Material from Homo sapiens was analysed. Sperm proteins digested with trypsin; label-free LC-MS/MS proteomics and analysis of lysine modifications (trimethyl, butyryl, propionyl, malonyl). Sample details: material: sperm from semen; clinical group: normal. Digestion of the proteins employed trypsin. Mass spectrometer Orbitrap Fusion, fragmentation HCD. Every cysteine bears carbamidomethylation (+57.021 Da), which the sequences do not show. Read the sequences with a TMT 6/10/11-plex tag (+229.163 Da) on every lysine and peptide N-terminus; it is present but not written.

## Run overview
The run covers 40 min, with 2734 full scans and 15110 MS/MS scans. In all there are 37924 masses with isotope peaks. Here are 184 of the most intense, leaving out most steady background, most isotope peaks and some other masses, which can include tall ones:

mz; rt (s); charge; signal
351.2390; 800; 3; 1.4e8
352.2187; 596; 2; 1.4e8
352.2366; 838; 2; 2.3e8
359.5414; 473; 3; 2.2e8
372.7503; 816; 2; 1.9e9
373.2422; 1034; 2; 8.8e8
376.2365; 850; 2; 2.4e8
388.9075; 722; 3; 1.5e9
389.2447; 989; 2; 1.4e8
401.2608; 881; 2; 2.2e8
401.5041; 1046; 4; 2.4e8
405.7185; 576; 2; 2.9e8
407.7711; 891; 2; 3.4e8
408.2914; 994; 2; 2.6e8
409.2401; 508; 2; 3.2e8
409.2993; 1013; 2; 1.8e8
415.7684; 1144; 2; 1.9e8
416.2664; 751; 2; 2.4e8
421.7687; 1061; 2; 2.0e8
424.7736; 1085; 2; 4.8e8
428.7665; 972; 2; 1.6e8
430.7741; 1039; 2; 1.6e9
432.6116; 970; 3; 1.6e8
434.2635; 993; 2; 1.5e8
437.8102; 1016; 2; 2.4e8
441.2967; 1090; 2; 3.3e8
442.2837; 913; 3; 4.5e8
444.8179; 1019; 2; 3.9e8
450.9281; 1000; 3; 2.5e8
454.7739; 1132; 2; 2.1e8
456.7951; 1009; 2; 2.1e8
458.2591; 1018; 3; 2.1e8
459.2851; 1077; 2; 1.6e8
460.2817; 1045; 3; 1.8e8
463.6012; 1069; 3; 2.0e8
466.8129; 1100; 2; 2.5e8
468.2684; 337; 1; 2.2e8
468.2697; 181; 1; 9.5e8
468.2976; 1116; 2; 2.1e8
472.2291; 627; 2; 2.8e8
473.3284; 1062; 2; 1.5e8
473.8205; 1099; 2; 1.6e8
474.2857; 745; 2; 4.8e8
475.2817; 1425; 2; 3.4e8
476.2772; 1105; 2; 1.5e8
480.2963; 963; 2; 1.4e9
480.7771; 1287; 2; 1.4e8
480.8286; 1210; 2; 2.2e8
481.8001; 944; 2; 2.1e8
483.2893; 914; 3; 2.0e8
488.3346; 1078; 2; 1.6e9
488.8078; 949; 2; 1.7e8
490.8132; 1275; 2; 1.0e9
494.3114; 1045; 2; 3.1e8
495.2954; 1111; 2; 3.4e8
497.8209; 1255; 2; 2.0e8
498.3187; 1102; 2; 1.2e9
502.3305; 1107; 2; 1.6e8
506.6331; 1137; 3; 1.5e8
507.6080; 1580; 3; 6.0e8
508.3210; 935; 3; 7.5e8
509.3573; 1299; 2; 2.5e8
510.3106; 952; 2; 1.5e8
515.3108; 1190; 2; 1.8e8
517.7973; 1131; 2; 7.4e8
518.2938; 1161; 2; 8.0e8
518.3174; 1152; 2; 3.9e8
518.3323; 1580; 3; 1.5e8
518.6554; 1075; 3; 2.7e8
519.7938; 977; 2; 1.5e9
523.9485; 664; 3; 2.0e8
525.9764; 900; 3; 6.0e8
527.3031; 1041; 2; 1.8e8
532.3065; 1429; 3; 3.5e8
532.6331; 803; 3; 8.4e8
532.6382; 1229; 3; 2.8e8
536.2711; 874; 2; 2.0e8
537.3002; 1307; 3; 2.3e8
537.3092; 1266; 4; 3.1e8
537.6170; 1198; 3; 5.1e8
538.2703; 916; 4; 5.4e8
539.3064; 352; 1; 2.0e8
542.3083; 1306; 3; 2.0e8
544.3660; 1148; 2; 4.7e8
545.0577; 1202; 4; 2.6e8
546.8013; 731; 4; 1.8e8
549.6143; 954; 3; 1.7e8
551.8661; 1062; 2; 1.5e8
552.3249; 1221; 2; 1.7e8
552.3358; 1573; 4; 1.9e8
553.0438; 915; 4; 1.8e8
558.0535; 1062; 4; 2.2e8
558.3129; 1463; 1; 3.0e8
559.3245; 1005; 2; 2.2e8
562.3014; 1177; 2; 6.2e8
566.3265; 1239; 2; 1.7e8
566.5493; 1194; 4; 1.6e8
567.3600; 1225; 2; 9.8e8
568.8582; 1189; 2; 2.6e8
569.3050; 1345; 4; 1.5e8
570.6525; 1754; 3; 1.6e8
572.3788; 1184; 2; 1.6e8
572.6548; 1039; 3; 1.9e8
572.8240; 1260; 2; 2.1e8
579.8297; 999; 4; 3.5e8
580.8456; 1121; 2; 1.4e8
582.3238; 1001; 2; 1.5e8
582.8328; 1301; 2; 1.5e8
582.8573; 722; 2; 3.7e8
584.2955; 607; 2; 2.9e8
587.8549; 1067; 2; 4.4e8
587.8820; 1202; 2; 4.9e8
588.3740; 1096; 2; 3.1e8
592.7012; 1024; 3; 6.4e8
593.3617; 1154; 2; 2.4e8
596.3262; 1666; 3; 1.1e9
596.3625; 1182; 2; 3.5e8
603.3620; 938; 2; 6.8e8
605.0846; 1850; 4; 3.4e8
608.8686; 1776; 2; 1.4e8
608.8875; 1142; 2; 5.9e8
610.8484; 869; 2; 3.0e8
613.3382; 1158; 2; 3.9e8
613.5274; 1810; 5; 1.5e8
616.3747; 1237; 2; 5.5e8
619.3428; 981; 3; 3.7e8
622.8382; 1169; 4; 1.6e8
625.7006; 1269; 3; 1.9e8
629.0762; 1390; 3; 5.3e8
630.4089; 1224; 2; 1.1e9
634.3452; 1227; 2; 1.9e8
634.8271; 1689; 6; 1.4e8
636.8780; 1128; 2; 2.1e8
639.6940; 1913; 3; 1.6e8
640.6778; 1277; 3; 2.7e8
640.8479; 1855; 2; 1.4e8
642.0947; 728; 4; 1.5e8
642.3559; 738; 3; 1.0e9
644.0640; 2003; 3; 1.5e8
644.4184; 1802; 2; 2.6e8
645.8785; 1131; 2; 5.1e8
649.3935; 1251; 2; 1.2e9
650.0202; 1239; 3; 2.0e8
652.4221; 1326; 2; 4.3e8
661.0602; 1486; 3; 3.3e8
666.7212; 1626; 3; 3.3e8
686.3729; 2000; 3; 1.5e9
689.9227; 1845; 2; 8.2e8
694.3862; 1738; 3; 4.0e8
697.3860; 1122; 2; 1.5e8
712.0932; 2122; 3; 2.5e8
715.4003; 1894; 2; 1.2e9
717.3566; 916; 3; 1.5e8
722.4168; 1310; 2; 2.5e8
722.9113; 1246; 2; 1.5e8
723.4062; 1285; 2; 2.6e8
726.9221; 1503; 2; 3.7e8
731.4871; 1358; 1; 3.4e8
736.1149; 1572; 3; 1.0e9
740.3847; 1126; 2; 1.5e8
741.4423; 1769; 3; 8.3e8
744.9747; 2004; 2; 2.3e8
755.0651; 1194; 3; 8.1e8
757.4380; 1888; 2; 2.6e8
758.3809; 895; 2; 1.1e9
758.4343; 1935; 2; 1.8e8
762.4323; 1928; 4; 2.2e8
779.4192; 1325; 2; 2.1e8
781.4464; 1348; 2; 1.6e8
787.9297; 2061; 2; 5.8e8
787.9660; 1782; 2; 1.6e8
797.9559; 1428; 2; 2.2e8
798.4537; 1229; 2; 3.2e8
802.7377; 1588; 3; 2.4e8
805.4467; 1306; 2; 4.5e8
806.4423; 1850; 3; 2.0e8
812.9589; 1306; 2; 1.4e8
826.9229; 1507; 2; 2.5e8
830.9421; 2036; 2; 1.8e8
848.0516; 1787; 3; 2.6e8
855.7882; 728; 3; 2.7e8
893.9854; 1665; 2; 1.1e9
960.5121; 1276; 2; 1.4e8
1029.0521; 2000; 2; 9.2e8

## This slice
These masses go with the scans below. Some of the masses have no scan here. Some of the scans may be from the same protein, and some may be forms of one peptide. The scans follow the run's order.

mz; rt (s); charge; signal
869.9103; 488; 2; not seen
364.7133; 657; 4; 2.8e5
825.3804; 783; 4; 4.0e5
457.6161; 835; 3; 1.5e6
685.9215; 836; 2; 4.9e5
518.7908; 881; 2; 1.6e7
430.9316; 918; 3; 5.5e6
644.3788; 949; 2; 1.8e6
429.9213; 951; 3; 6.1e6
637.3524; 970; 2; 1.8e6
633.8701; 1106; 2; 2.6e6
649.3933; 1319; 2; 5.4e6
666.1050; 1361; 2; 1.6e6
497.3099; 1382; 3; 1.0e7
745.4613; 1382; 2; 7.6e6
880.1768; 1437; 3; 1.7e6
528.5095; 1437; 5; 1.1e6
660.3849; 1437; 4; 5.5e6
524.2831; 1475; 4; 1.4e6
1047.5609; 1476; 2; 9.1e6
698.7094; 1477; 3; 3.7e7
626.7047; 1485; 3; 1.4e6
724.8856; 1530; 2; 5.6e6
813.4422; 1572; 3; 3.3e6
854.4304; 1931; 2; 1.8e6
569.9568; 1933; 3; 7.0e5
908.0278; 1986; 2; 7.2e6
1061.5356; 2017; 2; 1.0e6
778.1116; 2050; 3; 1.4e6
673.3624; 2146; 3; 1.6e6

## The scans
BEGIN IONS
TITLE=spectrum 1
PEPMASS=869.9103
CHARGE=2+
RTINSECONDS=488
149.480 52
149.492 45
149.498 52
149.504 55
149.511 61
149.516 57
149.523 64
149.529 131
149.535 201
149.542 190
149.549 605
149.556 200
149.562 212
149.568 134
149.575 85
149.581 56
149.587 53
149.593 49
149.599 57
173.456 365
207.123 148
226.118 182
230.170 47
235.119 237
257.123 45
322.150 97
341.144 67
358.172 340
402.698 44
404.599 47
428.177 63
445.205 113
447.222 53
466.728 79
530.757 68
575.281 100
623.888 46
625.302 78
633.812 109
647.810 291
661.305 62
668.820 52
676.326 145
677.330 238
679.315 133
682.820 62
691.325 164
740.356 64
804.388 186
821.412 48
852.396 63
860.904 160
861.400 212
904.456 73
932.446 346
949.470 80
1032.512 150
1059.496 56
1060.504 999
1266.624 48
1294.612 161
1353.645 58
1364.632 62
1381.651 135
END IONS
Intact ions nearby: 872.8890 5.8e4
Fragment assignments:
358.172: y3
445.205: y4
679.315: y6
447.222: b2
575.281: b3
676.326: b4
804.388: b5
932.446: b6
1060.504: b7
1294.612: b9
647.810: b9 2+
1381.651: b10
691.325: b10 2+
341.144: y3-NH3
428.177: y4-NH3
661.305: y6-H2O
1364.632: b10-NH3
682.820: b10-NH3 2+
904.456: a6
1032.512: a7
1266.624: a9
1353.645: a10
860.904: precursor-H2O 2+
861.400: precursor-NH3 2+
207.123: internal PH-CO
226.118: internal QP
235.119: internal PH
257.123: internal QQ
322.150: internal PHS
230.170: tag ion
Assignment: GCQTQQQPHSPQN
Estimated confidence: 99%
Source protein: Sperm mitochondrial-associated cysteine-rich protein (SMCP, P49901)

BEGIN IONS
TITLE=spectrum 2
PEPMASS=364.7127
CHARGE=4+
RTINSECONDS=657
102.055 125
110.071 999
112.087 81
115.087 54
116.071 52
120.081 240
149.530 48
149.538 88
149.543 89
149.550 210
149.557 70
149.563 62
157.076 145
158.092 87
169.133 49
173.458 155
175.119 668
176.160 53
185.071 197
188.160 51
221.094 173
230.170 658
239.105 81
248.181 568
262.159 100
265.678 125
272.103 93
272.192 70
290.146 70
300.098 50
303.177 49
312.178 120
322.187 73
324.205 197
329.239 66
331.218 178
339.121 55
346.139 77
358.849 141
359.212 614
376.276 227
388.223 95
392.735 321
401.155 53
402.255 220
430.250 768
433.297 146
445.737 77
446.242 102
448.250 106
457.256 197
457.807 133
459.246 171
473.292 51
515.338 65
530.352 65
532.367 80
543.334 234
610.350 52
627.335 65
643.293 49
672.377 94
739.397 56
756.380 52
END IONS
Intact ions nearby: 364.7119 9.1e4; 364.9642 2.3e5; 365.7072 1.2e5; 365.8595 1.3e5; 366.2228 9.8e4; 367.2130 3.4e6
Fragment assignments:
175.119: y1
290.146: y2
324.205: y3 2+
392.735: y4 2+
262.159: y4 3+
457.256: y5 2+
359.212: b1
430.250: b2
543.334: b3
672.377: b4
158.092: y1-NH3
448.250: y5-H2O 2+
331.218: a1
402.255: a2
515.338: a3
473.292: internal KD
610.350: internal HKD
739.397: internal EHKD
102.055: imm(E)
110.071: imm(H)
112.087: imm(R-NH3)
230.170: tag ion
Assignment: EALEHKDR
Estimated confidence: 99%
Source protein: Tropomodulin-3 (TMOD3, Q9NYL9)

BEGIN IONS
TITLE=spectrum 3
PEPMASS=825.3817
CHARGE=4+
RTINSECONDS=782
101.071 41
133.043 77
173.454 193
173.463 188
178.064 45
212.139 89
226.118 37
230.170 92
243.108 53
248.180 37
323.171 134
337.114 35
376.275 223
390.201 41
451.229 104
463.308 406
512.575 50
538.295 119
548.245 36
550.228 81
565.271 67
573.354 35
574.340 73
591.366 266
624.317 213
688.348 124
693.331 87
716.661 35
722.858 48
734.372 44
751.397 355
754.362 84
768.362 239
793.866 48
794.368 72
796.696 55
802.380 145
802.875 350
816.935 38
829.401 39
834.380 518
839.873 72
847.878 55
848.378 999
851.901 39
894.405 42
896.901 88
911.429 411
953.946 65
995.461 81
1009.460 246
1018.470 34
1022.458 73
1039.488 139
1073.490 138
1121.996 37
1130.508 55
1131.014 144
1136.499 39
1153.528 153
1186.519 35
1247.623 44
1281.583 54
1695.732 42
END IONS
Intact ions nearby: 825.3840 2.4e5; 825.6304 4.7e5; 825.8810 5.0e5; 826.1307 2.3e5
Fragment assignments:
376.275: y1
463.308: y2
591.366: y3
751.397: y4
911.429: y5
1039.488: y6
1153.528: y7
1281.583: y8
802.380: y11 2+
390.201: b1
550.228: b2
538.295: b5 2+
1247.623: b7
624.317: b7 2+
688.348: b8 2+
768.362: b9 2+
848.378: b10 2+
896.901: b11 2+
1009.460: b13 2+
1073.490: b14 2+
1130.508: b15 2+
573.354: y3-H2O
574.340: y3-NH3
734.372: y4-NH3
894.405: y5-NH3
1022.458: y6-NH3
1136.499: y7-NH3
793.866: y11-NH3 2+
1121.996: b15-NH3 2+
226.118: internal PQ
243.108: internal QN
323.171: internal PPQ
451.229: internal PPQQ
565.271: internal PPQQN
693.331: internal PPQQNQ
101.071: imm(Q)
133.043: imm(C(cam))
230.170: tag ion
794.368: y11-NH3 2+ M+1
1131.014: b15 2+ M+1
Assignment: CCPAKGN(deam)QCCPPQQNQCCQSK
Estimated confidence: 95%
Source protein: Sperm mitochondrial-associated cysteine-rich protein (SMCP, P49901)

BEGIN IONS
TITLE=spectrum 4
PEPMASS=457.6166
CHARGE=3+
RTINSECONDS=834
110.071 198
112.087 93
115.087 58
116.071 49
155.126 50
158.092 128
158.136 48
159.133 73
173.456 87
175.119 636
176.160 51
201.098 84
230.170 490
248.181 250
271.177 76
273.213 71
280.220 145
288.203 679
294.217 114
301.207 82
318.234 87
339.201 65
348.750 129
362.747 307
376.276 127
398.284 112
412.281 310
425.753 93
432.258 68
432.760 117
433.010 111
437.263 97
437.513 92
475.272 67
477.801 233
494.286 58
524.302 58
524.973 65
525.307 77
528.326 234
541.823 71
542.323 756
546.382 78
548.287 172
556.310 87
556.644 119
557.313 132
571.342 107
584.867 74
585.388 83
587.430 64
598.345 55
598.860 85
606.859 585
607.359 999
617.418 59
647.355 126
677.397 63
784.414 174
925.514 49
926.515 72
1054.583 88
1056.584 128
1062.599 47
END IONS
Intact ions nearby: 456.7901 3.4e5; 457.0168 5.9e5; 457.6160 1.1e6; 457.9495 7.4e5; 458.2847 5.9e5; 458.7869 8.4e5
Fragment assignments:
175.119: y1
288.203: y2
548.287: y4
647.355: y5
784.414: y6
587.430: b1
294.217: b1 2+
362.747: b2 2+
412.281: b3 2+
477.801: b4 2+
542.323: b5 2+
598.860: b6 2+
158.092: y1-NH3
271.177: y2-NH3
110.071: imm(H)
112.087: imm(R-NH3)
230.170: tag ion
Assignment: KHVMELR
Estimated confidence: 99%
Source protein: Serine/threonine-protein kinase TAO3 (TAOK3, Q9H2K8)

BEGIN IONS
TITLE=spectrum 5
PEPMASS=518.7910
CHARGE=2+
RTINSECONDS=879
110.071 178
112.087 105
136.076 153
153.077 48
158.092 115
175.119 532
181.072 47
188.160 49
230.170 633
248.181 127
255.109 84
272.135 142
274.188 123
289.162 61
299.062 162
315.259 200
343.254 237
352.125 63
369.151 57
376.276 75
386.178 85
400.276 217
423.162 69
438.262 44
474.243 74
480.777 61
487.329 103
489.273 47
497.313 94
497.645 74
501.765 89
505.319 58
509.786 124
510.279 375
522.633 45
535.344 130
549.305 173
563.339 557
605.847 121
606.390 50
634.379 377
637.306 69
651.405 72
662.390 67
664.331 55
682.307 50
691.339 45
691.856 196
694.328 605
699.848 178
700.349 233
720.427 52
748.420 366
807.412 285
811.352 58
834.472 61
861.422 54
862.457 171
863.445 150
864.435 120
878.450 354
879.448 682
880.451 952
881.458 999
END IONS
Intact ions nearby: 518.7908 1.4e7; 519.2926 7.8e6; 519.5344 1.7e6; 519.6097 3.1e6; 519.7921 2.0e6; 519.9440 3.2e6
Fragment assignments:
175.119: y1
289.162: y2
474.243: y4
637.306: y5
694.328: y6
343.254: b1
400.276: b2
563.339: b3
634.379: b4
748.420: b5
862.457: b6
158.092: y1-NH3
272.135: y2-NH3
386.178: y3-NH3
315.259: a1
535.344: a3
720.427: a5
834.472: a6
509.786: precursor-H2O 2+
510.279: precursor-NH3 2+
112.087: imm(R-NH3)
136.076: imm(Y)
230.170: tag ion
Assignment: LGYANNR
Estimated confidence: 99%
Source protein: Transketolase-like protein 1 (TKTL1, P51854)

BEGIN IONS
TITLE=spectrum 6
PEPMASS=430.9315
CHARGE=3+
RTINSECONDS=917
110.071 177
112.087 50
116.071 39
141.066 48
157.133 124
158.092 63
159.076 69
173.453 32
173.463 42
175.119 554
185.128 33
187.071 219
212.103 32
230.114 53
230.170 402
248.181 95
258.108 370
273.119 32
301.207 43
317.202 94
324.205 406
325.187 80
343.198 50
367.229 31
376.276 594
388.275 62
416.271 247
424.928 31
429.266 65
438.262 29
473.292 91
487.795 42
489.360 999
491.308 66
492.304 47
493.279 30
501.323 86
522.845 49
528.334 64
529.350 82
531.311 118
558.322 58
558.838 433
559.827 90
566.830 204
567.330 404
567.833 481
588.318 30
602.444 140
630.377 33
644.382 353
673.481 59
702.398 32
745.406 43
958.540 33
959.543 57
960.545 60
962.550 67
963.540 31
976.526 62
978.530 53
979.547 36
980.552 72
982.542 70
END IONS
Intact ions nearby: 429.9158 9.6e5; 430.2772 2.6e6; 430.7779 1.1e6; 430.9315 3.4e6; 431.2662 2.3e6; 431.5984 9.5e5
Fragment assignments:
175.119: y1
324.205: y3 2+
438.262: y5 2+
487.795: y6 2+
317.202: b1
416.271: b2
529.350: b3
644.382: b4
501.323: b5 2+
558.838: b6 2+
158.092: y1-NH3
273.119: y2-NH3
630.377: y3-NH3
745.406: y4-NH3
388.275: a2
424.928: precursor-H2O 3+
588.318: internal DKD
112.087: imm(R-NH3)
230.170: tag ion
Assignment: SVLDKDR
Estimated confidence: 99%
Source protein: Cilia- and flagella-associated protein 157 (CFAP157, Q5JU67) (or a close relative)

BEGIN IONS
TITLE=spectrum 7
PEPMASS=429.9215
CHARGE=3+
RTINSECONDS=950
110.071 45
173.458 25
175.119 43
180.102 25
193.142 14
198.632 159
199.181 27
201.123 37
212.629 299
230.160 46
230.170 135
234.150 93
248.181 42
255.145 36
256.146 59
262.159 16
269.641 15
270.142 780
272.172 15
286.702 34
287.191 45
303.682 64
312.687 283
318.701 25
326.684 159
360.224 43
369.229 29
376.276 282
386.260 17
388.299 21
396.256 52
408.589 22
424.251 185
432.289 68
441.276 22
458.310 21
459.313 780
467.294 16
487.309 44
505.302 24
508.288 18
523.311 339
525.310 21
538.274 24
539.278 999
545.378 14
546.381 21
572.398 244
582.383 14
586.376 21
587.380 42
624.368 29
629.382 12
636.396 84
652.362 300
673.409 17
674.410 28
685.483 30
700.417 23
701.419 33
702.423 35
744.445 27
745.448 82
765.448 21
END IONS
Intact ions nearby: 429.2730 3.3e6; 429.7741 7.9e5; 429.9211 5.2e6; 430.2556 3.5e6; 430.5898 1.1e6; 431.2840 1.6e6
Fragment assignments:
376.276: y1
523.311: y2
262.159: y2 2+
636.396: y3
318.701: y3 2+
287.191: b1
424.251: b2
212.629: b2 2+
539.278: b3
270.142: b3 2+
652.362: b4
326.684: b4 2+
765.448: b5
459.313: y2-CH4SO
505.302: y2-H2O
230.160: y2-CH4SO 2+
572.398: y3-CH4SO
286.702: y3-CH4SO 2+
685.483: y4-CH4SO
396.256: a2
624.368: a4
408.589: precursor-CH4SO 3+
110.071: imm(H)
230.170: tag ion
Assignment: GHDLIM(ox)K
Estimated confidence: 99%
Source protein: DnaJ homolog subfamily A member 4 (DNAJA4, Q8WW22)

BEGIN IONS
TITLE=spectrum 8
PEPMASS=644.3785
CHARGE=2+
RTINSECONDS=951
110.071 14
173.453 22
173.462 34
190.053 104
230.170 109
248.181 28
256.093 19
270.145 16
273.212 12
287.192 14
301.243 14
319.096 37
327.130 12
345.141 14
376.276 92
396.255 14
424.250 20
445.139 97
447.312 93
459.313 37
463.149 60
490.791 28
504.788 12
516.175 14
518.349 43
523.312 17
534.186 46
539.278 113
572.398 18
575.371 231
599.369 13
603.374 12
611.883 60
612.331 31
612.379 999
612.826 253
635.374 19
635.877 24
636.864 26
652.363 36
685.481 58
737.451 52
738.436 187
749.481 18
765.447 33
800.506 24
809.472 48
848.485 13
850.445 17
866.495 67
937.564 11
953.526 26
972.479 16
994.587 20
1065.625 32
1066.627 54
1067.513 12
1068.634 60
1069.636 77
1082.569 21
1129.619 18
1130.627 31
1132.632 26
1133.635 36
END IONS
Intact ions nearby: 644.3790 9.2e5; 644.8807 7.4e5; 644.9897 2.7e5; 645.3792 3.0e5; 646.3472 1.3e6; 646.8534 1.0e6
The same neutral mass as scan 7, in a different charge state and at about the same time. The peaks in common include scan 7's b1, b2, b3, b4, b5, y1 and y2.
Fragment assignments:
376.276: y1
523.312: y2
749.481: y4
287.192: b1
424.250: b2
539.278: b3
652.363: b4
765.447: b5
459.313: y2-CH4SO
572.398: y3-CH4SO
685.481: y4-CH4SO
800.506: y5-CH4SO
937.564: y6-CH4SO
848.485: b6-CH4SO
396.255: a2
737.451: a5
612.379: precursor-CH4SO 2+
635.374: precursor-H2O 2+
110.071: imm(H)
230.170: tag ion
635.877: precursor-H2O 2+ M+1
Assignment: GHDLIM(ox)K
Estimated confidence: 90%
Source protein: DnaJ homolog subfamily A member 4 (DNAJA4, Q8WW22)

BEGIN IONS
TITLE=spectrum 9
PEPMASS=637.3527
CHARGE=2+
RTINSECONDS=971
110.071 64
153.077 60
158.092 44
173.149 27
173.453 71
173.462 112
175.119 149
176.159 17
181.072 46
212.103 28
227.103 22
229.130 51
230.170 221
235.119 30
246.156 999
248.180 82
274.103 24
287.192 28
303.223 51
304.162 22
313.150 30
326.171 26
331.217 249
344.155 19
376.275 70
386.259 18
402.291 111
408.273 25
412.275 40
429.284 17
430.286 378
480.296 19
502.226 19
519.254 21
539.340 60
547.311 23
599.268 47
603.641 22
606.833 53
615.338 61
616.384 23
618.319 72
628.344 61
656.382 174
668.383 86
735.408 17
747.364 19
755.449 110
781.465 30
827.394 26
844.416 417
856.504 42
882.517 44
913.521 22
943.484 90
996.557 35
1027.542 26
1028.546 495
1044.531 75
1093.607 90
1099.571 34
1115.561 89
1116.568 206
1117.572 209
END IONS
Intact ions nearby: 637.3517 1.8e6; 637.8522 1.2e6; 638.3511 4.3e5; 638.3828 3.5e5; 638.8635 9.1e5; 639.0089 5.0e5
Fragment assignments:
175.119: y1
246.156: y2
519.254: y5
618.319: y6
747.364: y7
844.416: y8
943.484: y9
331.217: b1
430.286: b2
656.382: b4
755.449: b5
856.504: b6
913.521: b7
1028.546: b8
158.092: y1-NH3
229.130: y2-NH3
344.155: y3-NH3
502.226: y5-NH3
827.394: y8-NH3
412.275: b2-H2O
303.223: a1
402.291: a2
628.344: precursor-H2O 2+
227.103: internal PE
274.103: internal TGD
326.171: internal VPE
599.268: internal PEVTGD
230.170: tag ion
Assignment: TVPEVTGDAR
Estimated confidence: 99%
Source protein: Putative POM121-like protein 1-like (A6NNC1)

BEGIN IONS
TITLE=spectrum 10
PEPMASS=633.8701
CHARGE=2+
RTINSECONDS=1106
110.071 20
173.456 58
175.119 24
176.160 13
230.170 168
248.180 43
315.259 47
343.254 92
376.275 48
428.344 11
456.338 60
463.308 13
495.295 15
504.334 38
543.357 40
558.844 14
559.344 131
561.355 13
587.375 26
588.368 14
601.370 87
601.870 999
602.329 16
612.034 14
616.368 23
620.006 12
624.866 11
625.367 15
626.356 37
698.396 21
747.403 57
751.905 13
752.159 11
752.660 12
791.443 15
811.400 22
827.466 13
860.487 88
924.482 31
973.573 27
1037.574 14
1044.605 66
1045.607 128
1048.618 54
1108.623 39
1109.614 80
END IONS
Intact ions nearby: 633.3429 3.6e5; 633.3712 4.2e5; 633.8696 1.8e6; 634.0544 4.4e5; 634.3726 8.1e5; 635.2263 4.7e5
Fragment assignments:
376.275: y1
504.334: y3
811.400: y5
924.482: y6
343.254: b1
456.338: b2
616.368: b3
587.375: y4-CH4SO
747.403: y5-CH4SO
860.487: y6-CH4SO
827.466: b6-CH4SO
315.259: a1
428.344: a2
588.368: a3
601.870: precursor-CH4SO 2+
624.866: precursor-H2O 2+
230.170: tag ion
625.367: precursor-H2O 2+ M+1
Assignment: IICM(ox)GAK
Estimated confidence: 90%
Source protein: Gamma-glutamylcyclotransferase (GGCT, O75223)

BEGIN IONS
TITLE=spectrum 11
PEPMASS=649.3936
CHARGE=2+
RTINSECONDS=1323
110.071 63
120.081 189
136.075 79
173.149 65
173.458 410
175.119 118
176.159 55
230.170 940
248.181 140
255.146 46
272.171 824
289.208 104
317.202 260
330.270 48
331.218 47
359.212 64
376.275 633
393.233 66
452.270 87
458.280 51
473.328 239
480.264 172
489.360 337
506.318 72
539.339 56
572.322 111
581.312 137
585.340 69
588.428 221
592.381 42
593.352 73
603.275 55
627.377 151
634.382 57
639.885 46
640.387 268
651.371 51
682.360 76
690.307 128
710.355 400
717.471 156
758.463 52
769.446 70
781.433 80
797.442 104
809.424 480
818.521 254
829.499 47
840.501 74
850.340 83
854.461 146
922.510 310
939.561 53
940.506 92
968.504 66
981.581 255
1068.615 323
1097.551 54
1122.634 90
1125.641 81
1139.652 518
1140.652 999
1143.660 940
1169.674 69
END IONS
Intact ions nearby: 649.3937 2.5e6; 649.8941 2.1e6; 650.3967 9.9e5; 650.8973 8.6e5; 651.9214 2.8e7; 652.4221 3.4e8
Fragment assignments:
376.275: y1
489.360: y2
588.428: y3
717.471: y4
818.521: y5
981.581: y6
317.202: b1
480.264: b2
581.312: b3
710.355: b4
809.424: b5
922.510: b6
289.208: a1
452.270: a2
682.360: a4
781.433: a5
640.387: precursor-H2O 2+
136.075: imm(Y)
230.170: tag ion
Assignment: SYTEVLK
Estimated confidence: 99%
Source protein: Testis-expressed protein 36 (TEX36, Q5VZQ5)

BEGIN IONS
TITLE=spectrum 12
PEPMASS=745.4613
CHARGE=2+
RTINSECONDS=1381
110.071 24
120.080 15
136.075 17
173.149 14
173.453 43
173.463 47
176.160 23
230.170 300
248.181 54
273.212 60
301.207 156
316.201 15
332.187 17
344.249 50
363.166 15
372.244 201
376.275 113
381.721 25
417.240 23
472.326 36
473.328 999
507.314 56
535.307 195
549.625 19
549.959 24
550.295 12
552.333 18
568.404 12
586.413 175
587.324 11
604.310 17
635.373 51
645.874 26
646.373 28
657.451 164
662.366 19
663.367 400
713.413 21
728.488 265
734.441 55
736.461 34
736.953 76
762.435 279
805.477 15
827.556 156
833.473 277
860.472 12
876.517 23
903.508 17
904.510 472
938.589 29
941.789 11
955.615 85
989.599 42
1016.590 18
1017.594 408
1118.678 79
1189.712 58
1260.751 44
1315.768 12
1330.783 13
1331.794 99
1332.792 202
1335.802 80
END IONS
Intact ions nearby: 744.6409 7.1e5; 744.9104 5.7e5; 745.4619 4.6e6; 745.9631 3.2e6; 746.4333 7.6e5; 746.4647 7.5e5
Fragment assignments:
376.275: y1
473.328: y2
586.413: y3
657.451: y4
728.488: y5
827.556: y6
955.615: y7
1118.678: y8
1189.712: y9
301.207: b1
372.244: b2
535.307: b3
663.367: b4
762.435: b5
833.473: b6
904.510: b7
1017.594: b8
568.404: y3-H2O
938.589: y7-NH3
273.212: a1
344.249: a2
507.314: a3
635.373: a4
734.441: a5
805.477: a6
876.517: a7
989.599: a8
736.461: precursor-H2O 2+
736.953: precursor-NH3 2+
363.166: internal AYQ
136.075: imm(Y)
230.170: tag ion
Assignment: AAYQVAALPK
Estimated confidence: 99%
Source protein: 2-iminobutanoate/2-iminopropanoate deaminase (RIDA, P52758)

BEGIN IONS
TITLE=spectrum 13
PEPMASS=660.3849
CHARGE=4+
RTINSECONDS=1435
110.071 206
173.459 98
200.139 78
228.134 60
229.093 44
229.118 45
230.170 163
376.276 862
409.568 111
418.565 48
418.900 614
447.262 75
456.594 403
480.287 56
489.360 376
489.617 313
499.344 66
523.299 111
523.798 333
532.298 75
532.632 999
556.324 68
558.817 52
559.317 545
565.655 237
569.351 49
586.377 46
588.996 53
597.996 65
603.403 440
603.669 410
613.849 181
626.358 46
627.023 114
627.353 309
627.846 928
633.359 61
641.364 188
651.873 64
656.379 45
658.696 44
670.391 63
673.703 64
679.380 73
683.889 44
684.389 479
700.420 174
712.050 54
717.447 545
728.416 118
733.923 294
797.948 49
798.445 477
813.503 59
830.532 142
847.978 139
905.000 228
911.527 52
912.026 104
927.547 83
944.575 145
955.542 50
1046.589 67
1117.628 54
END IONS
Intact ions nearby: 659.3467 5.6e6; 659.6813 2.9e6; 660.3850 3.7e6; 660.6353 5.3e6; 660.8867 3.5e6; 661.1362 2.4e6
Fragment assignments:
376.276: y1
489.360: y2
603.403: y3
717.447: y4
830.532: y5
944.575: y6
1046.589: b5
523.798: b5 2+
1117.628: b6
559.317: b6 2+
627.846: b7 2+
418.900: b7 3+
684.389: b8 2+
456.594: b8 3+
733.923: b9 2+
489.617: b9 3+
798.445: b10 2+
532.632: b10 3+
847.978: b11 2+
565.655: b11 3+
905.000: b12 2+
603.669: b12 3+
641.364: b13 3+
679.380: b14 3+
586.377: y3-NH3
700.420: y4-NH3
813.503: y5-NH3
927.547: y6-NH3
200.139: internal NL-CO
228.134: internal NL
229.093: internal NN
229.118: internal VE
110.071: imm(H)
230.170: tag ion
Assignment: TKENDAHLVEVNLNNIK
Estimated confidence: 99%
Source protein: Tropomodulin-3 (TMOD3, Q9NYL9)

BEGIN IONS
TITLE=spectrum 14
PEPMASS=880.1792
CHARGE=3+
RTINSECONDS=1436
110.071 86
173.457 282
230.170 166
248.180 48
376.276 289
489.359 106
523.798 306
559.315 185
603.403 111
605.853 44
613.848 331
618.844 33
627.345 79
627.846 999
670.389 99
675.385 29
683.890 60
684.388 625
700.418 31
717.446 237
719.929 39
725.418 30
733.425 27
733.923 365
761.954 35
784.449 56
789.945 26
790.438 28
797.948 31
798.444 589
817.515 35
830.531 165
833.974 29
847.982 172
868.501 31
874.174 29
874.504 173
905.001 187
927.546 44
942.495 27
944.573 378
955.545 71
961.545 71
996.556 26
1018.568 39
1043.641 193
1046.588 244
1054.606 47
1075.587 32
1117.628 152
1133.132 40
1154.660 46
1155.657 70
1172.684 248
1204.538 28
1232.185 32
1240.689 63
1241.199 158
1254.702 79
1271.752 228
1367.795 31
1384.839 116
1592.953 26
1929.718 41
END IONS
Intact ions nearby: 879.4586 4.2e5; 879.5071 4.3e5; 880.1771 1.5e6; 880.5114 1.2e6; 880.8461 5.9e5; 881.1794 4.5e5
Same neutral mass as scan 13, at another charge and at about the same time. Shared peaks include scan 13's b11 2+, b12 2+, y1, y2, y3, y4, y5 and y6.
Fragment assignments:
376.276: y1
489.359: y2
603.403: y3
717.446: y4
830.531: y5
944.573: y6
1043.641: y7
1172.684: y8
1271.752: y9
1384.839: y10
1154.660: y16 2+
817.515: b3
1046.588: b5
523.798: b5 2+
1117.628: b6
559.315: b6 2+
627.846: b7 2+
684.388: b8 2+
733.923: b9 2+
798.444: b10 2+
847.982: b11 2+
905.001: b12 2+
961.545: b13 2+
1018.568: b14 2+
1075.587: b15 2+
700.418: y4-NH3
927.546: y6-NH3
1155.657: y8-NH3
618.844: b7-H2O 2+
675.385: b8-H2O 2+
874.174: precursor-H2O 3+
874.504: precursor-NH3 3+
110.071: imm(H)
230.170: tag ion
Assignment: TKENDAHLVEVNLNNIK
Estimated confidence: 99%
Source protein: Tropomodulin-3 (TMOD3, Q9NYL9)

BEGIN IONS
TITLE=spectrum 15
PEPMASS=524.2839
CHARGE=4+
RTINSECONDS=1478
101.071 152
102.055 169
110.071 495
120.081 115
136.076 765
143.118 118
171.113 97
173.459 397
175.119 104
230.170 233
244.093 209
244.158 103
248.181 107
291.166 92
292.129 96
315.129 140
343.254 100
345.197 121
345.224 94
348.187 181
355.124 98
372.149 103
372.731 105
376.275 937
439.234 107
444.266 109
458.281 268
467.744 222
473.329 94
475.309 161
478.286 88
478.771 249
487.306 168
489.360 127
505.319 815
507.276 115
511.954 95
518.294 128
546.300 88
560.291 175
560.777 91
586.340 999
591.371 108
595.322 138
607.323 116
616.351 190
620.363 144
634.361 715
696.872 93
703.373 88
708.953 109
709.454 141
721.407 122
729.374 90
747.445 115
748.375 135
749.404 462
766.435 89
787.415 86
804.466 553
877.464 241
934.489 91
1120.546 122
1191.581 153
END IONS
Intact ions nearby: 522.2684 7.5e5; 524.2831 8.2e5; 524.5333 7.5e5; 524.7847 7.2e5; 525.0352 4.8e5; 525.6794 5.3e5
Fragment assignments:
376.275: y1
505.319: y2
634.361: y3
747.445: y4
804.466: y5
343.254: b1
458.281: b2
586.340: b3
749.404: b4
877.464: b5
934.489: b6
1120.546: b8
1191.581: b9
487.306: y2-H2O
244.158: y2-H2O 2+
616.351: y3-H2O
721.407: a4
143.118: internal AV-CO
171.113: internal AV
244.093: internal DQ
292.129: internal QY
315.129: internal GADA
372.149: internal QGAD
101.071: imm(Q)
102.055: imm(E)
136.076: imm(Y)
230.170: tag ion
Assignment: IDQYQGADAVGLEEK
Estimated confidence: 99%
Source protein: Thioredoxin-like protein 1 (TXNL1, O43396)

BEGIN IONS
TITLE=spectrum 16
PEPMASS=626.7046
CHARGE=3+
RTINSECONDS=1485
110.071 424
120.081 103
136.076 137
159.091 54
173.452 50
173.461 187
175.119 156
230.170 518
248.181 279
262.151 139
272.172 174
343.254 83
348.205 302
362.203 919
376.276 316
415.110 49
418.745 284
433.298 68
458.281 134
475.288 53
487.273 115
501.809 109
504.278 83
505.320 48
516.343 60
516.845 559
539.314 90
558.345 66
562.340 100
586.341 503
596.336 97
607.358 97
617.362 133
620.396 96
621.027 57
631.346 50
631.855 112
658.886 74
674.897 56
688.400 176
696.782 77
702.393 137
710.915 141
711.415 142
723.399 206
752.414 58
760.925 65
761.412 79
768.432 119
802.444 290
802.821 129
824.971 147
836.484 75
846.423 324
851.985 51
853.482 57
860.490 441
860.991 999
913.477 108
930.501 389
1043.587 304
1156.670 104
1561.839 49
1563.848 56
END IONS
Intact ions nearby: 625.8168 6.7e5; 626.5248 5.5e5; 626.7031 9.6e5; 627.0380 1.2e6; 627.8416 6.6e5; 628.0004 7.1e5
Fragment assignments:
376.276: y1
505.320: y2
562.340: y3
516.845: y5 2+
710.915: y8 2+
768.432: y9 2+
343.254: b1
458.281: b2
846.423: b5
658.886: b7 2+
621.027: precursor-NH3 3+
230.170: tag ion
711.415: y8 2+ M+1
Assignment: LDCLDLKGEK
Estimated confidence: 99%
Source protein: Protein phosphatase 1 regulatory subunit 37 (PPP1R37, O75864)
Likely interfering peptide: EQVHLIQNAIIESR (3+), giving y1 175.119, y2 262.151, b2 487.273, y4 504.278, b3 586.341, y5 617.362, y6 688.400, b4 723.399, y7 802.444, b5 836.484, y8 930.501, y9 1043.587, y10 1156.670

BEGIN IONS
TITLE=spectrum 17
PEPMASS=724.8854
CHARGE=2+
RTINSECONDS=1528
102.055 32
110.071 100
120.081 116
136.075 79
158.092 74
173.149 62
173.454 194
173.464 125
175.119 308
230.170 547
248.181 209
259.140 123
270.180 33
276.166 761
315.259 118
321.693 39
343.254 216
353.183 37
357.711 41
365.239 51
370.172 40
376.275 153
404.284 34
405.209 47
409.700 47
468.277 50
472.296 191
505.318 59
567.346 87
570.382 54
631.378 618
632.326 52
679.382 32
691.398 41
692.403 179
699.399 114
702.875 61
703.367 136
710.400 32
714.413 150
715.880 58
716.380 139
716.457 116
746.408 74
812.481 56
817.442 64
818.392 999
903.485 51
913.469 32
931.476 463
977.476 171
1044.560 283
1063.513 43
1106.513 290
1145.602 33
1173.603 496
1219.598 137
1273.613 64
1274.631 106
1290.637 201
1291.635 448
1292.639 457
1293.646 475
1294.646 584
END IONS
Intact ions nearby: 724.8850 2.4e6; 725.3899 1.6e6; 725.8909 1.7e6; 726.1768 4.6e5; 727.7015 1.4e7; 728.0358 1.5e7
Fragment assignments:
175.119: y1
276.166: y2
405.209: y3
631.378: y5
746.408: y6
817.442: y7
977.476: y8
1106.513: y9
343.254: b1
472.296: b2
632.326: b3
703.367: b4
818.392: b5
931.476: b6
1044.560: b7
1173.603: b8
158.092: y1-NH3
259.140: y2-NH3
913.469: b6-H2O
315.259: a1
903.485: a6
1145.602: a8
715.880: precursor-H2O 2+
102.055: imm(E)
230.170: tag ion
Assignment: LECADLLETR
Estimated confidence: 99%
Source protein: Aspartate--tRNA ligase, mitochondrial (DARS2, Q6PI48)

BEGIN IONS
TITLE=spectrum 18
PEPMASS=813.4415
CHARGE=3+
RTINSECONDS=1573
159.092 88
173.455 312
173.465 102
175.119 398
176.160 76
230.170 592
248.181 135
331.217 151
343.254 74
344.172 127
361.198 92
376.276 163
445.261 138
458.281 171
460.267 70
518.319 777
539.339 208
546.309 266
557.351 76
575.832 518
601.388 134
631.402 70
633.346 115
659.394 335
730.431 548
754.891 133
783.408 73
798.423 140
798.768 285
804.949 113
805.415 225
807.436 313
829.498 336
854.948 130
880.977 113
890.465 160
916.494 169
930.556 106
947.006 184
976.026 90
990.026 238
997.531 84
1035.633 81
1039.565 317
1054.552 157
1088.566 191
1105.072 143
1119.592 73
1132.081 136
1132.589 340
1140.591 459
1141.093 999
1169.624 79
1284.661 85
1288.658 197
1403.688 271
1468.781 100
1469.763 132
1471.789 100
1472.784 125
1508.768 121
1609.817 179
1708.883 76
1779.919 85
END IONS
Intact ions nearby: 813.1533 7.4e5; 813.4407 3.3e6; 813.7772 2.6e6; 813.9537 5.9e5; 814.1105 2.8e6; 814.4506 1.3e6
Fragment assignments:
175.119: y1
361.198: y2
460.267: y3
1035.633: y6
518.319: y6 2+
575.832: y7 2+
633.346: y8 2+
1508.768: y11
754.891: y11 2+
1609.817: y12
805.415: y12 2+
1708.883: y13
854.948: y13 2+
1779.919: y14
890.465: y14 2+
947.006: y15 2+
997.531: y16 2+
1054.552: y17 2+
331.217: b1
445.261: b2
546.309: b3
659.394: b4
730.431: b5
829.498: b6
1288.658: b11
1403.688: b12
880.977: b13 2+
916.494: b14 2+
990.026: b15 2+
1039.565: b16 2+
344.172: y2-NH3
631.402: a4
807.436: precursor-H2O 3+
159.092: imm(W)
230.170: tag ion
Assignment: TNTLAVTGGEDDKAFVWR
Estimated confidence: 99%
Source protein: Angio-associated migratory cell protein (AAMP, Q13685)

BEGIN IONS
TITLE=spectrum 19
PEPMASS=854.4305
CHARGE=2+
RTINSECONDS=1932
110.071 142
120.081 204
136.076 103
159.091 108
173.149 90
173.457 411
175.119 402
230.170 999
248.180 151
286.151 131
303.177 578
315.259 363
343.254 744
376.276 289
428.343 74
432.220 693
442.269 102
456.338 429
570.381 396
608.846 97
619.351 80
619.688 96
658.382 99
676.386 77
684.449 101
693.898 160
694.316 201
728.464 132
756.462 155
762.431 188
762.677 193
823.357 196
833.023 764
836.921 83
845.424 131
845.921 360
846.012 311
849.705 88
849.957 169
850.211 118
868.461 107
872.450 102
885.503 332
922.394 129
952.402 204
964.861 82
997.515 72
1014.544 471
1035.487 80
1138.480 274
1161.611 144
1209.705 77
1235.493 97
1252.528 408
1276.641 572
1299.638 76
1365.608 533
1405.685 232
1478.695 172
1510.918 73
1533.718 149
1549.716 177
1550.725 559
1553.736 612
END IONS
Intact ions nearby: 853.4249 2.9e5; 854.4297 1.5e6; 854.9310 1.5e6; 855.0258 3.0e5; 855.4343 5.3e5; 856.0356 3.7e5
Fragment assignments:
175.119: y1
303.177: y2
432.220: y3
694.316: y5
823.357: y6
952.402: y7
1138.480: y8
1252.528: y9
1365.608: y10
343.254: b1
456.338: b2
570.381: b3
756.462: b4
885.503: b5
1014.544: b6
1161.611: b7
1276.641: b8
1405.685: b9
286.151: y2-NH3
1235.493: y9-NH3
997.515: b6-NH3
315.259: a1
428.343: a2
728.464: a4
845.424: precursor-H2O 2+
845.921: precursor-NH3 2+
120.081: imm(F)
159.091: imm(W)
230.170: tag ion
Assignment: LLNWEEFDEQR
Estimated confidence: 99%
Source protein: Uncharacterized protein C8orf74 (C8orf74, Q6P047)

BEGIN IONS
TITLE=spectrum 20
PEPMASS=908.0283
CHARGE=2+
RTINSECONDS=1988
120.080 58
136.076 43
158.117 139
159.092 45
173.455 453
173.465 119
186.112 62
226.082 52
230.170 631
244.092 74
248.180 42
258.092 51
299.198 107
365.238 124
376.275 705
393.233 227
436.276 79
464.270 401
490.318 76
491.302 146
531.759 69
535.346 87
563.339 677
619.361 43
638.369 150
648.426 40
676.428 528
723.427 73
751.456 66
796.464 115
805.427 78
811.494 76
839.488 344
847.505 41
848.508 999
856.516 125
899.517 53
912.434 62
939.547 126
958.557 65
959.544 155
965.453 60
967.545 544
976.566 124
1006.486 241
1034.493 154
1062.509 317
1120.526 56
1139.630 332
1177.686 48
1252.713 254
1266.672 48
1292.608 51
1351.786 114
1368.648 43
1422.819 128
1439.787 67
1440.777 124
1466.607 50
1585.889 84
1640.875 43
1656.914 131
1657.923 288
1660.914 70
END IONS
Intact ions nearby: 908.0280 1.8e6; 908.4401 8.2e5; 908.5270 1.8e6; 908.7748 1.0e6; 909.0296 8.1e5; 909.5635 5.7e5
Fragment assignments:
376.275: y1
491.302: y2
638.369: y3
751.456: y4
848.508: y5
976.566: y6
1139.630: y7
1252.713: y8
1351.786: y9
1422.819: y10
393.233: b1
464.270: b2
563.339: b3
676.428: b4
839.488: b5
967.545: b6
1177.686: b8
1439.787: b10
958.557: y6-H2O
959.544: y6-NH3
365.238: a1
436.276: a2
535.346: a3
648.426: a4
811.494: a5
939.547: a6
899.517: precursor-NH3 2+
120.080: imm(F)
136.076: imm(Y)
230.170: tag ion
Assignment: YAVLYQPLFDK
Estimated confidence: 99%
Source protein: Nucleosome assembly protein 1-like 1 (NAP1L1, P55209)

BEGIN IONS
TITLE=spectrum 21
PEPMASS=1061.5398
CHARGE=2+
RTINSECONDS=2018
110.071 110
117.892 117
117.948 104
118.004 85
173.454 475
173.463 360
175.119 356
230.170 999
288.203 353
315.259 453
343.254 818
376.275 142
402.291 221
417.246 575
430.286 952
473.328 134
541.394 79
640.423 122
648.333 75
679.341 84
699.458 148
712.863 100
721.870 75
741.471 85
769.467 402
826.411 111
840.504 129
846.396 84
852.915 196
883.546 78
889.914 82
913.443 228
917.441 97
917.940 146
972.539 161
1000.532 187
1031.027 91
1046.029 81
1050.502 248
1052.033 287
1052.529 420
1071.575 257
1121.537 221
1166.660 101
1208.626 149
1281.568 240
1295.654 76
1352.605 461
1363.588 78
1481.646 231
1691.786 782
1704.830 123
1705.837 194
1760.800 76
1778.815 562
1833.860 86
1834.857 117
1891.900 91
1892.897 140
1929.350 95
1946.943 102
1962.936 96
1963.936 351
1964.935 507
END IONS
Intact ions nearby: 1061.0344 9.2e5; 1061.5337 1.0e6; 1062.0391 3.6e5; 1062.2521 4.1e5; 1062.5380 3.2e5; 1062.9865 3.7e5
Fragment assignments:
175.119: y1
288.203: y2
417.246: y3
679.341: y5
826.411: y6
913.443: y7
1050.502: y8
1121.537: y9
1281.568: y10
1352.605: y11
1481.646: y12
1691.786: y14
846.396: y14 2+
1778.815: y15
889.914: y15 2+
343.254: b1
430.286: b2
640.423: b4
769.467: b5
840.504: b6
1000.532: b7
1071.575: b8
1208.626: b9
1295.654: b10
648.333: b10 2+
721.870: b11 2+
1704.830: b13
852.915: b13 2+
1833.860: b14
917.441: b14 2+
1946.943: b15
1760.800: y15-H2O
712.863: b11-H2O 2+
315.259: a1
402.291: a2
741.471: a5
972.539: a7
1052.033: precursor-H2O 2+
1052.529: precursor-NH3 2+
110.071: imm(H)
230.170: tag ion
917.940: b14 2+ M+1
1705.837: b13 M+1
1834.857: b14 M+1
Assignment: LSPLEACAHSFFDELR with an M+1 precursor
Estimated confidence: 99%
Source protein: Glycogen synthase kinase-3 alpha (GSK3A, P49840)

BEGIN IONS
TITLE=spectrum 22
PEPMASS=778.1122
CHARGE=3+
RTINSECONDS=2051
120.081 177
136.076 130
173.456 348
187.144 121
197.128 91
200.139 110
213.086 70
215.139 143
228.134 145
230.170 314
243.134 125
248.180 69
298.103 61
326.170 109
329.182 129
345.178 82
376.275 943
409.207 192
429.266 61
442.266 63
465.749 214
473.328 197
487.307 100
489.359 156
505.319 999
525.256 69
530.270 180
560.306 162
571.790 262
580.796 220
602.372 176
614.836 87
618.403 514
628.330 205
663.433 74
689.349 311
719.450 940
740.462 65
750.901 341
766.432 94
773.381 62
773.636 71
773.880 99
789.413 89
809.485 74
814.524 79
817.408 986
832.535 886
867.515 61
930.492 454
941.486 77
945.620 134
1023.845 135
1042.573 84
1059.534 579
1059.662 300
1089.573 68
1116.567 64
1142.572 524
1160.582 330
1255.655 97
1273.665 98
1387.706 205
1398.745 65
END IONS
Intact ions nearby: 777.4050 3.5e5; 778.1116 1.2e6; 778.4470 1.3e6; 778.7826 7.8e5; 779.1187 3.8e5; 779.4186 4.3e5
Fragment assignments:
376.275: y1
505.319: y2
618.403: y3
719.450: y4
832.535: y5
945.620: y6
1059.662: y7
429.266: b2
560.306: b3
689.349: b4
817.408: b5
930.492: b6
1059.534: b7
1160.582: b8
1273.665: b9
1387.706: b10
487.307: y2-H2O
814.524: y5-H2O
1142.572: b8-H2O
1255.655: b9-H2O
789.413: a5
187.144: internal TI-CO
197.128: internal TI-H2O
200.139: internal IN-CO
215.139: internal TI
228.134: internal IN
243.134: internal LE
329.182: internal TIN
442.266: internal TINI
230.170: tag ion
Assignment: AQMEQLETINILTLEK
Estimated confidence: 99%
Source protein: Golgin subfamily A member 6C (GOLGA6C, A6NDK9) (or a close relative)

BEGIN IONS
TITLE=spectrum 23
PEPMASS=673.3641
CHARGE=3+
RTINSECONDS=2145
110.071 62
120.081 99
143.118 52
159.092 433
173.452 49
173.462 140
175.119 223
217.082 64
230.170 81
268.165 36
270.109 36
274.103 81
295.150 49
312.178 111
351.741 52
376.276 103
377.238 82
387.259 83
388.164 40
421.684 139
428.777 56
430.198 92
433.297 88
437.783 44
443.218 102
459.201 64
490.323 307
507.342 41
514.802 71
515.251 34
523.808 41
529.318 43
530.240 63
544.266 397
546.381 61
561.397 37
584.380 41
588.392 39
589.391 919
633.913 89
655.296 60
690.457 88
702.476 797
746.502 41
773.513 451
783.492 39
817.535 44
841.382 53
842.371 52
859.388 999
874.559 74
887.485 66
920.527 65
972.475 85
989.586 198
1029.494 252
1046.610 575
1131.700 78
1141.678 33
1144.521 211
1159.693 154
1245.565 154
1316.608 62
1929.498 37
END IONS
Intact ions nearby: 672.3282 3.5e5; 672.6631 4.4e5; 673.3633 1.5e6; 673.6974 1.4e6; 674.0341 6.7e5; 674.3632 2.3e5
Fragment assignments:
175.119: y1
312.178: y2
443.218: y3
544.266: y4
859.388: y6
430.198: y6 2+
972.475: y7
1029.494: y8
515.251: y8 2+
1144.521: y9
1245.565: y10
1316.608: y11
377.238: b1
490.323: b2
589.391: b3
702.476: b4
773.513: b5
874.559: b6
989.586: b7
1046.610: b8
1159.693: b9
295.150: y2-NH3
655.296: y5-H2O
841.382: y6-H2O
421.684: y6-NH3 2+
1141.678: b9-H2O
561.397: a3
1131.700: a9
217.082: internal TD
274.103: internal TDG
110.071: imm(H)
120.081: imm(F)
159.092: imm(W)
230.170: tag ion
Assignment: FLVLATDGLWETMHR
Estimated confidence: 99%
Source protein: [Pyruvate dehydrogenase [acetyl-transferring]]-phosphatase 1, mitochondrial (PDP1, Q9P0J1)

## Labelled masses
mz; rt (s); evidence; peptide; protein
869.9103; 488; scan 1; GCQTQQQPHSPQN; SMCP
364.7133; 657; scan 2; EALEHKDR; TMOD3
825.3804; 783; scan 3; CCPAKGN(deam)QCCPPQQNQCCQSK; SMCP
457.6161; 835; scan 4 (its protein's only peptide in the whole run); KHVMELR; TAOK3 (rests on one peptide)
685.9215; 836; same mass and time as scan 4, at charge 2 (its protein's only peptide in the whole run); KHVMELR; TAOK3 (rests on one peptide)
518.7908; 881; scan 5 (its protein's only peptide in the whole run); LGYANNR; TKTL1 (rests on one peptide)
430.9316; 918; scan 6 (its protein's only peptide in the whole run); SVLDKDR; CFAP157 (or a close relative) (rests on one peptide)
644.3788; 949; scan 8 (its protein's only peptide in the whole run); GHDLIM(ox)K; DNAJA4 (rests on one peptide)
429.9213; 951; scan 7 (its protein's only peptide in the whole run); GHDLIM(ox)K; DNAJA4 (rests on one peptide)
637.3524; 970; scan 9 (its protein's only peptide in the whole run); TVPEVTGDAR; Putative POM121-like protein 1-like (A6NNC1) (rests on one peptide)
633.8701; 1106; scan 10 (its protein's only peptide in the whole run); IICM(ox)GAK; GGCT (rests on one peptide)
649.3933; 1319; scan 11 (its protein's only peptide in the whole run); SYTEVLK; TEX36 (rests on one peptide)
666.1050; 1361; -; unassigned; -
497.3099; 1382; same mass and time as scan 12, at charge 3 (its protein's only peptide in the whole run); AAYQVAALPK; RIDA (rests on one peptide)
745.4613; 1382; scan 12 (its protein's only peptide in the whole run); AAYQVAALPK; RIDA (rests on one peptide)
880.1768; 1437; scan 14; TKENDAHLVEVNLNNIK; TMOD3
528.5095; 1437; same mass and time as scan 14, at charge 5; TKENDAHLVEVNLNNIK; TMOD3
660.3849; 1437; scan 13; TKENDAHLVEVNLNNIK; TMOD3
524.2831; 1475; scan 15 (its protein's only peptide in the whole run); IDQYQGADAVGLEEK; TXNL1 (rests on one peptide)
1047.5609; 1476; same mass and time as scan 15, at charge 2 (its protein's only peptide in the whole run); IDQYQGADAVGLEEK; TXNL1 (rests on one peptide)
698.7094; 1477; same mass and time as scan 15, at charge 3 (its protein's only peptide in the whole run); IDQYQGADAVGLEEK; TXNL1 (rests on one peptide)
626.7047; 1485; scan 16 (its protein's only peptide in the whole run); LDCLDLKGEK; PPP1R37 (rests on one peptide)
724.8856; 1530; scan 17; LECADLLETR; DARS2
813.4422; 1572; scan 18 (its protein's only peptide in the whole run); TNTLAVTGGEDDKAFVWR; AAMP (rests on one peptide)
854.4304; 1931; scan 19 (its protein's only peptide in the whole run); LLNWEEFDEQR; C8orf74 (rests on one peptide)
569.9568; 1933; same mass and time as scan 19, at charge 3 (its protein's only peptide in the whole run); LLNWEEFDEQR; C8orf74 (rests on one peptide)
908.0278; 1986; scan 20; YAVLYQPLFDK; NAP1L1
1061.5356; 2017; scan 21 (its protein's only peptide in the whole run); LSPLEACAHSFFDELR with an M+1 precursor; GSK3A (rests on one peptide)
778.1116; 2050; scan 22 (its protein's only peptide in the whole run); AQMEQLETINILTLEK; GOLGA6C (or a close relative) (rests on one peptide)
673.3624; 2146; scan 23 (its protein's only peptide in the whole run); FLVLATDGLWETMHR; PDP1 (rests on one peptide)

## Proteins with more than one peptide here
- Scans 1 and 3: 2 peptides of Sperm mitochondrial-associated cysteine-rich protein (SMCP, P49901). These scans cover residues 10-30 and 98-110 of its 116 residues.
- Scans 2, 13 and 14: 2 peptides of Tropomodulin-3 (TMOD3, Q9NYL9). These scans cover residues 76-83 and 193-209 of its 352 residues.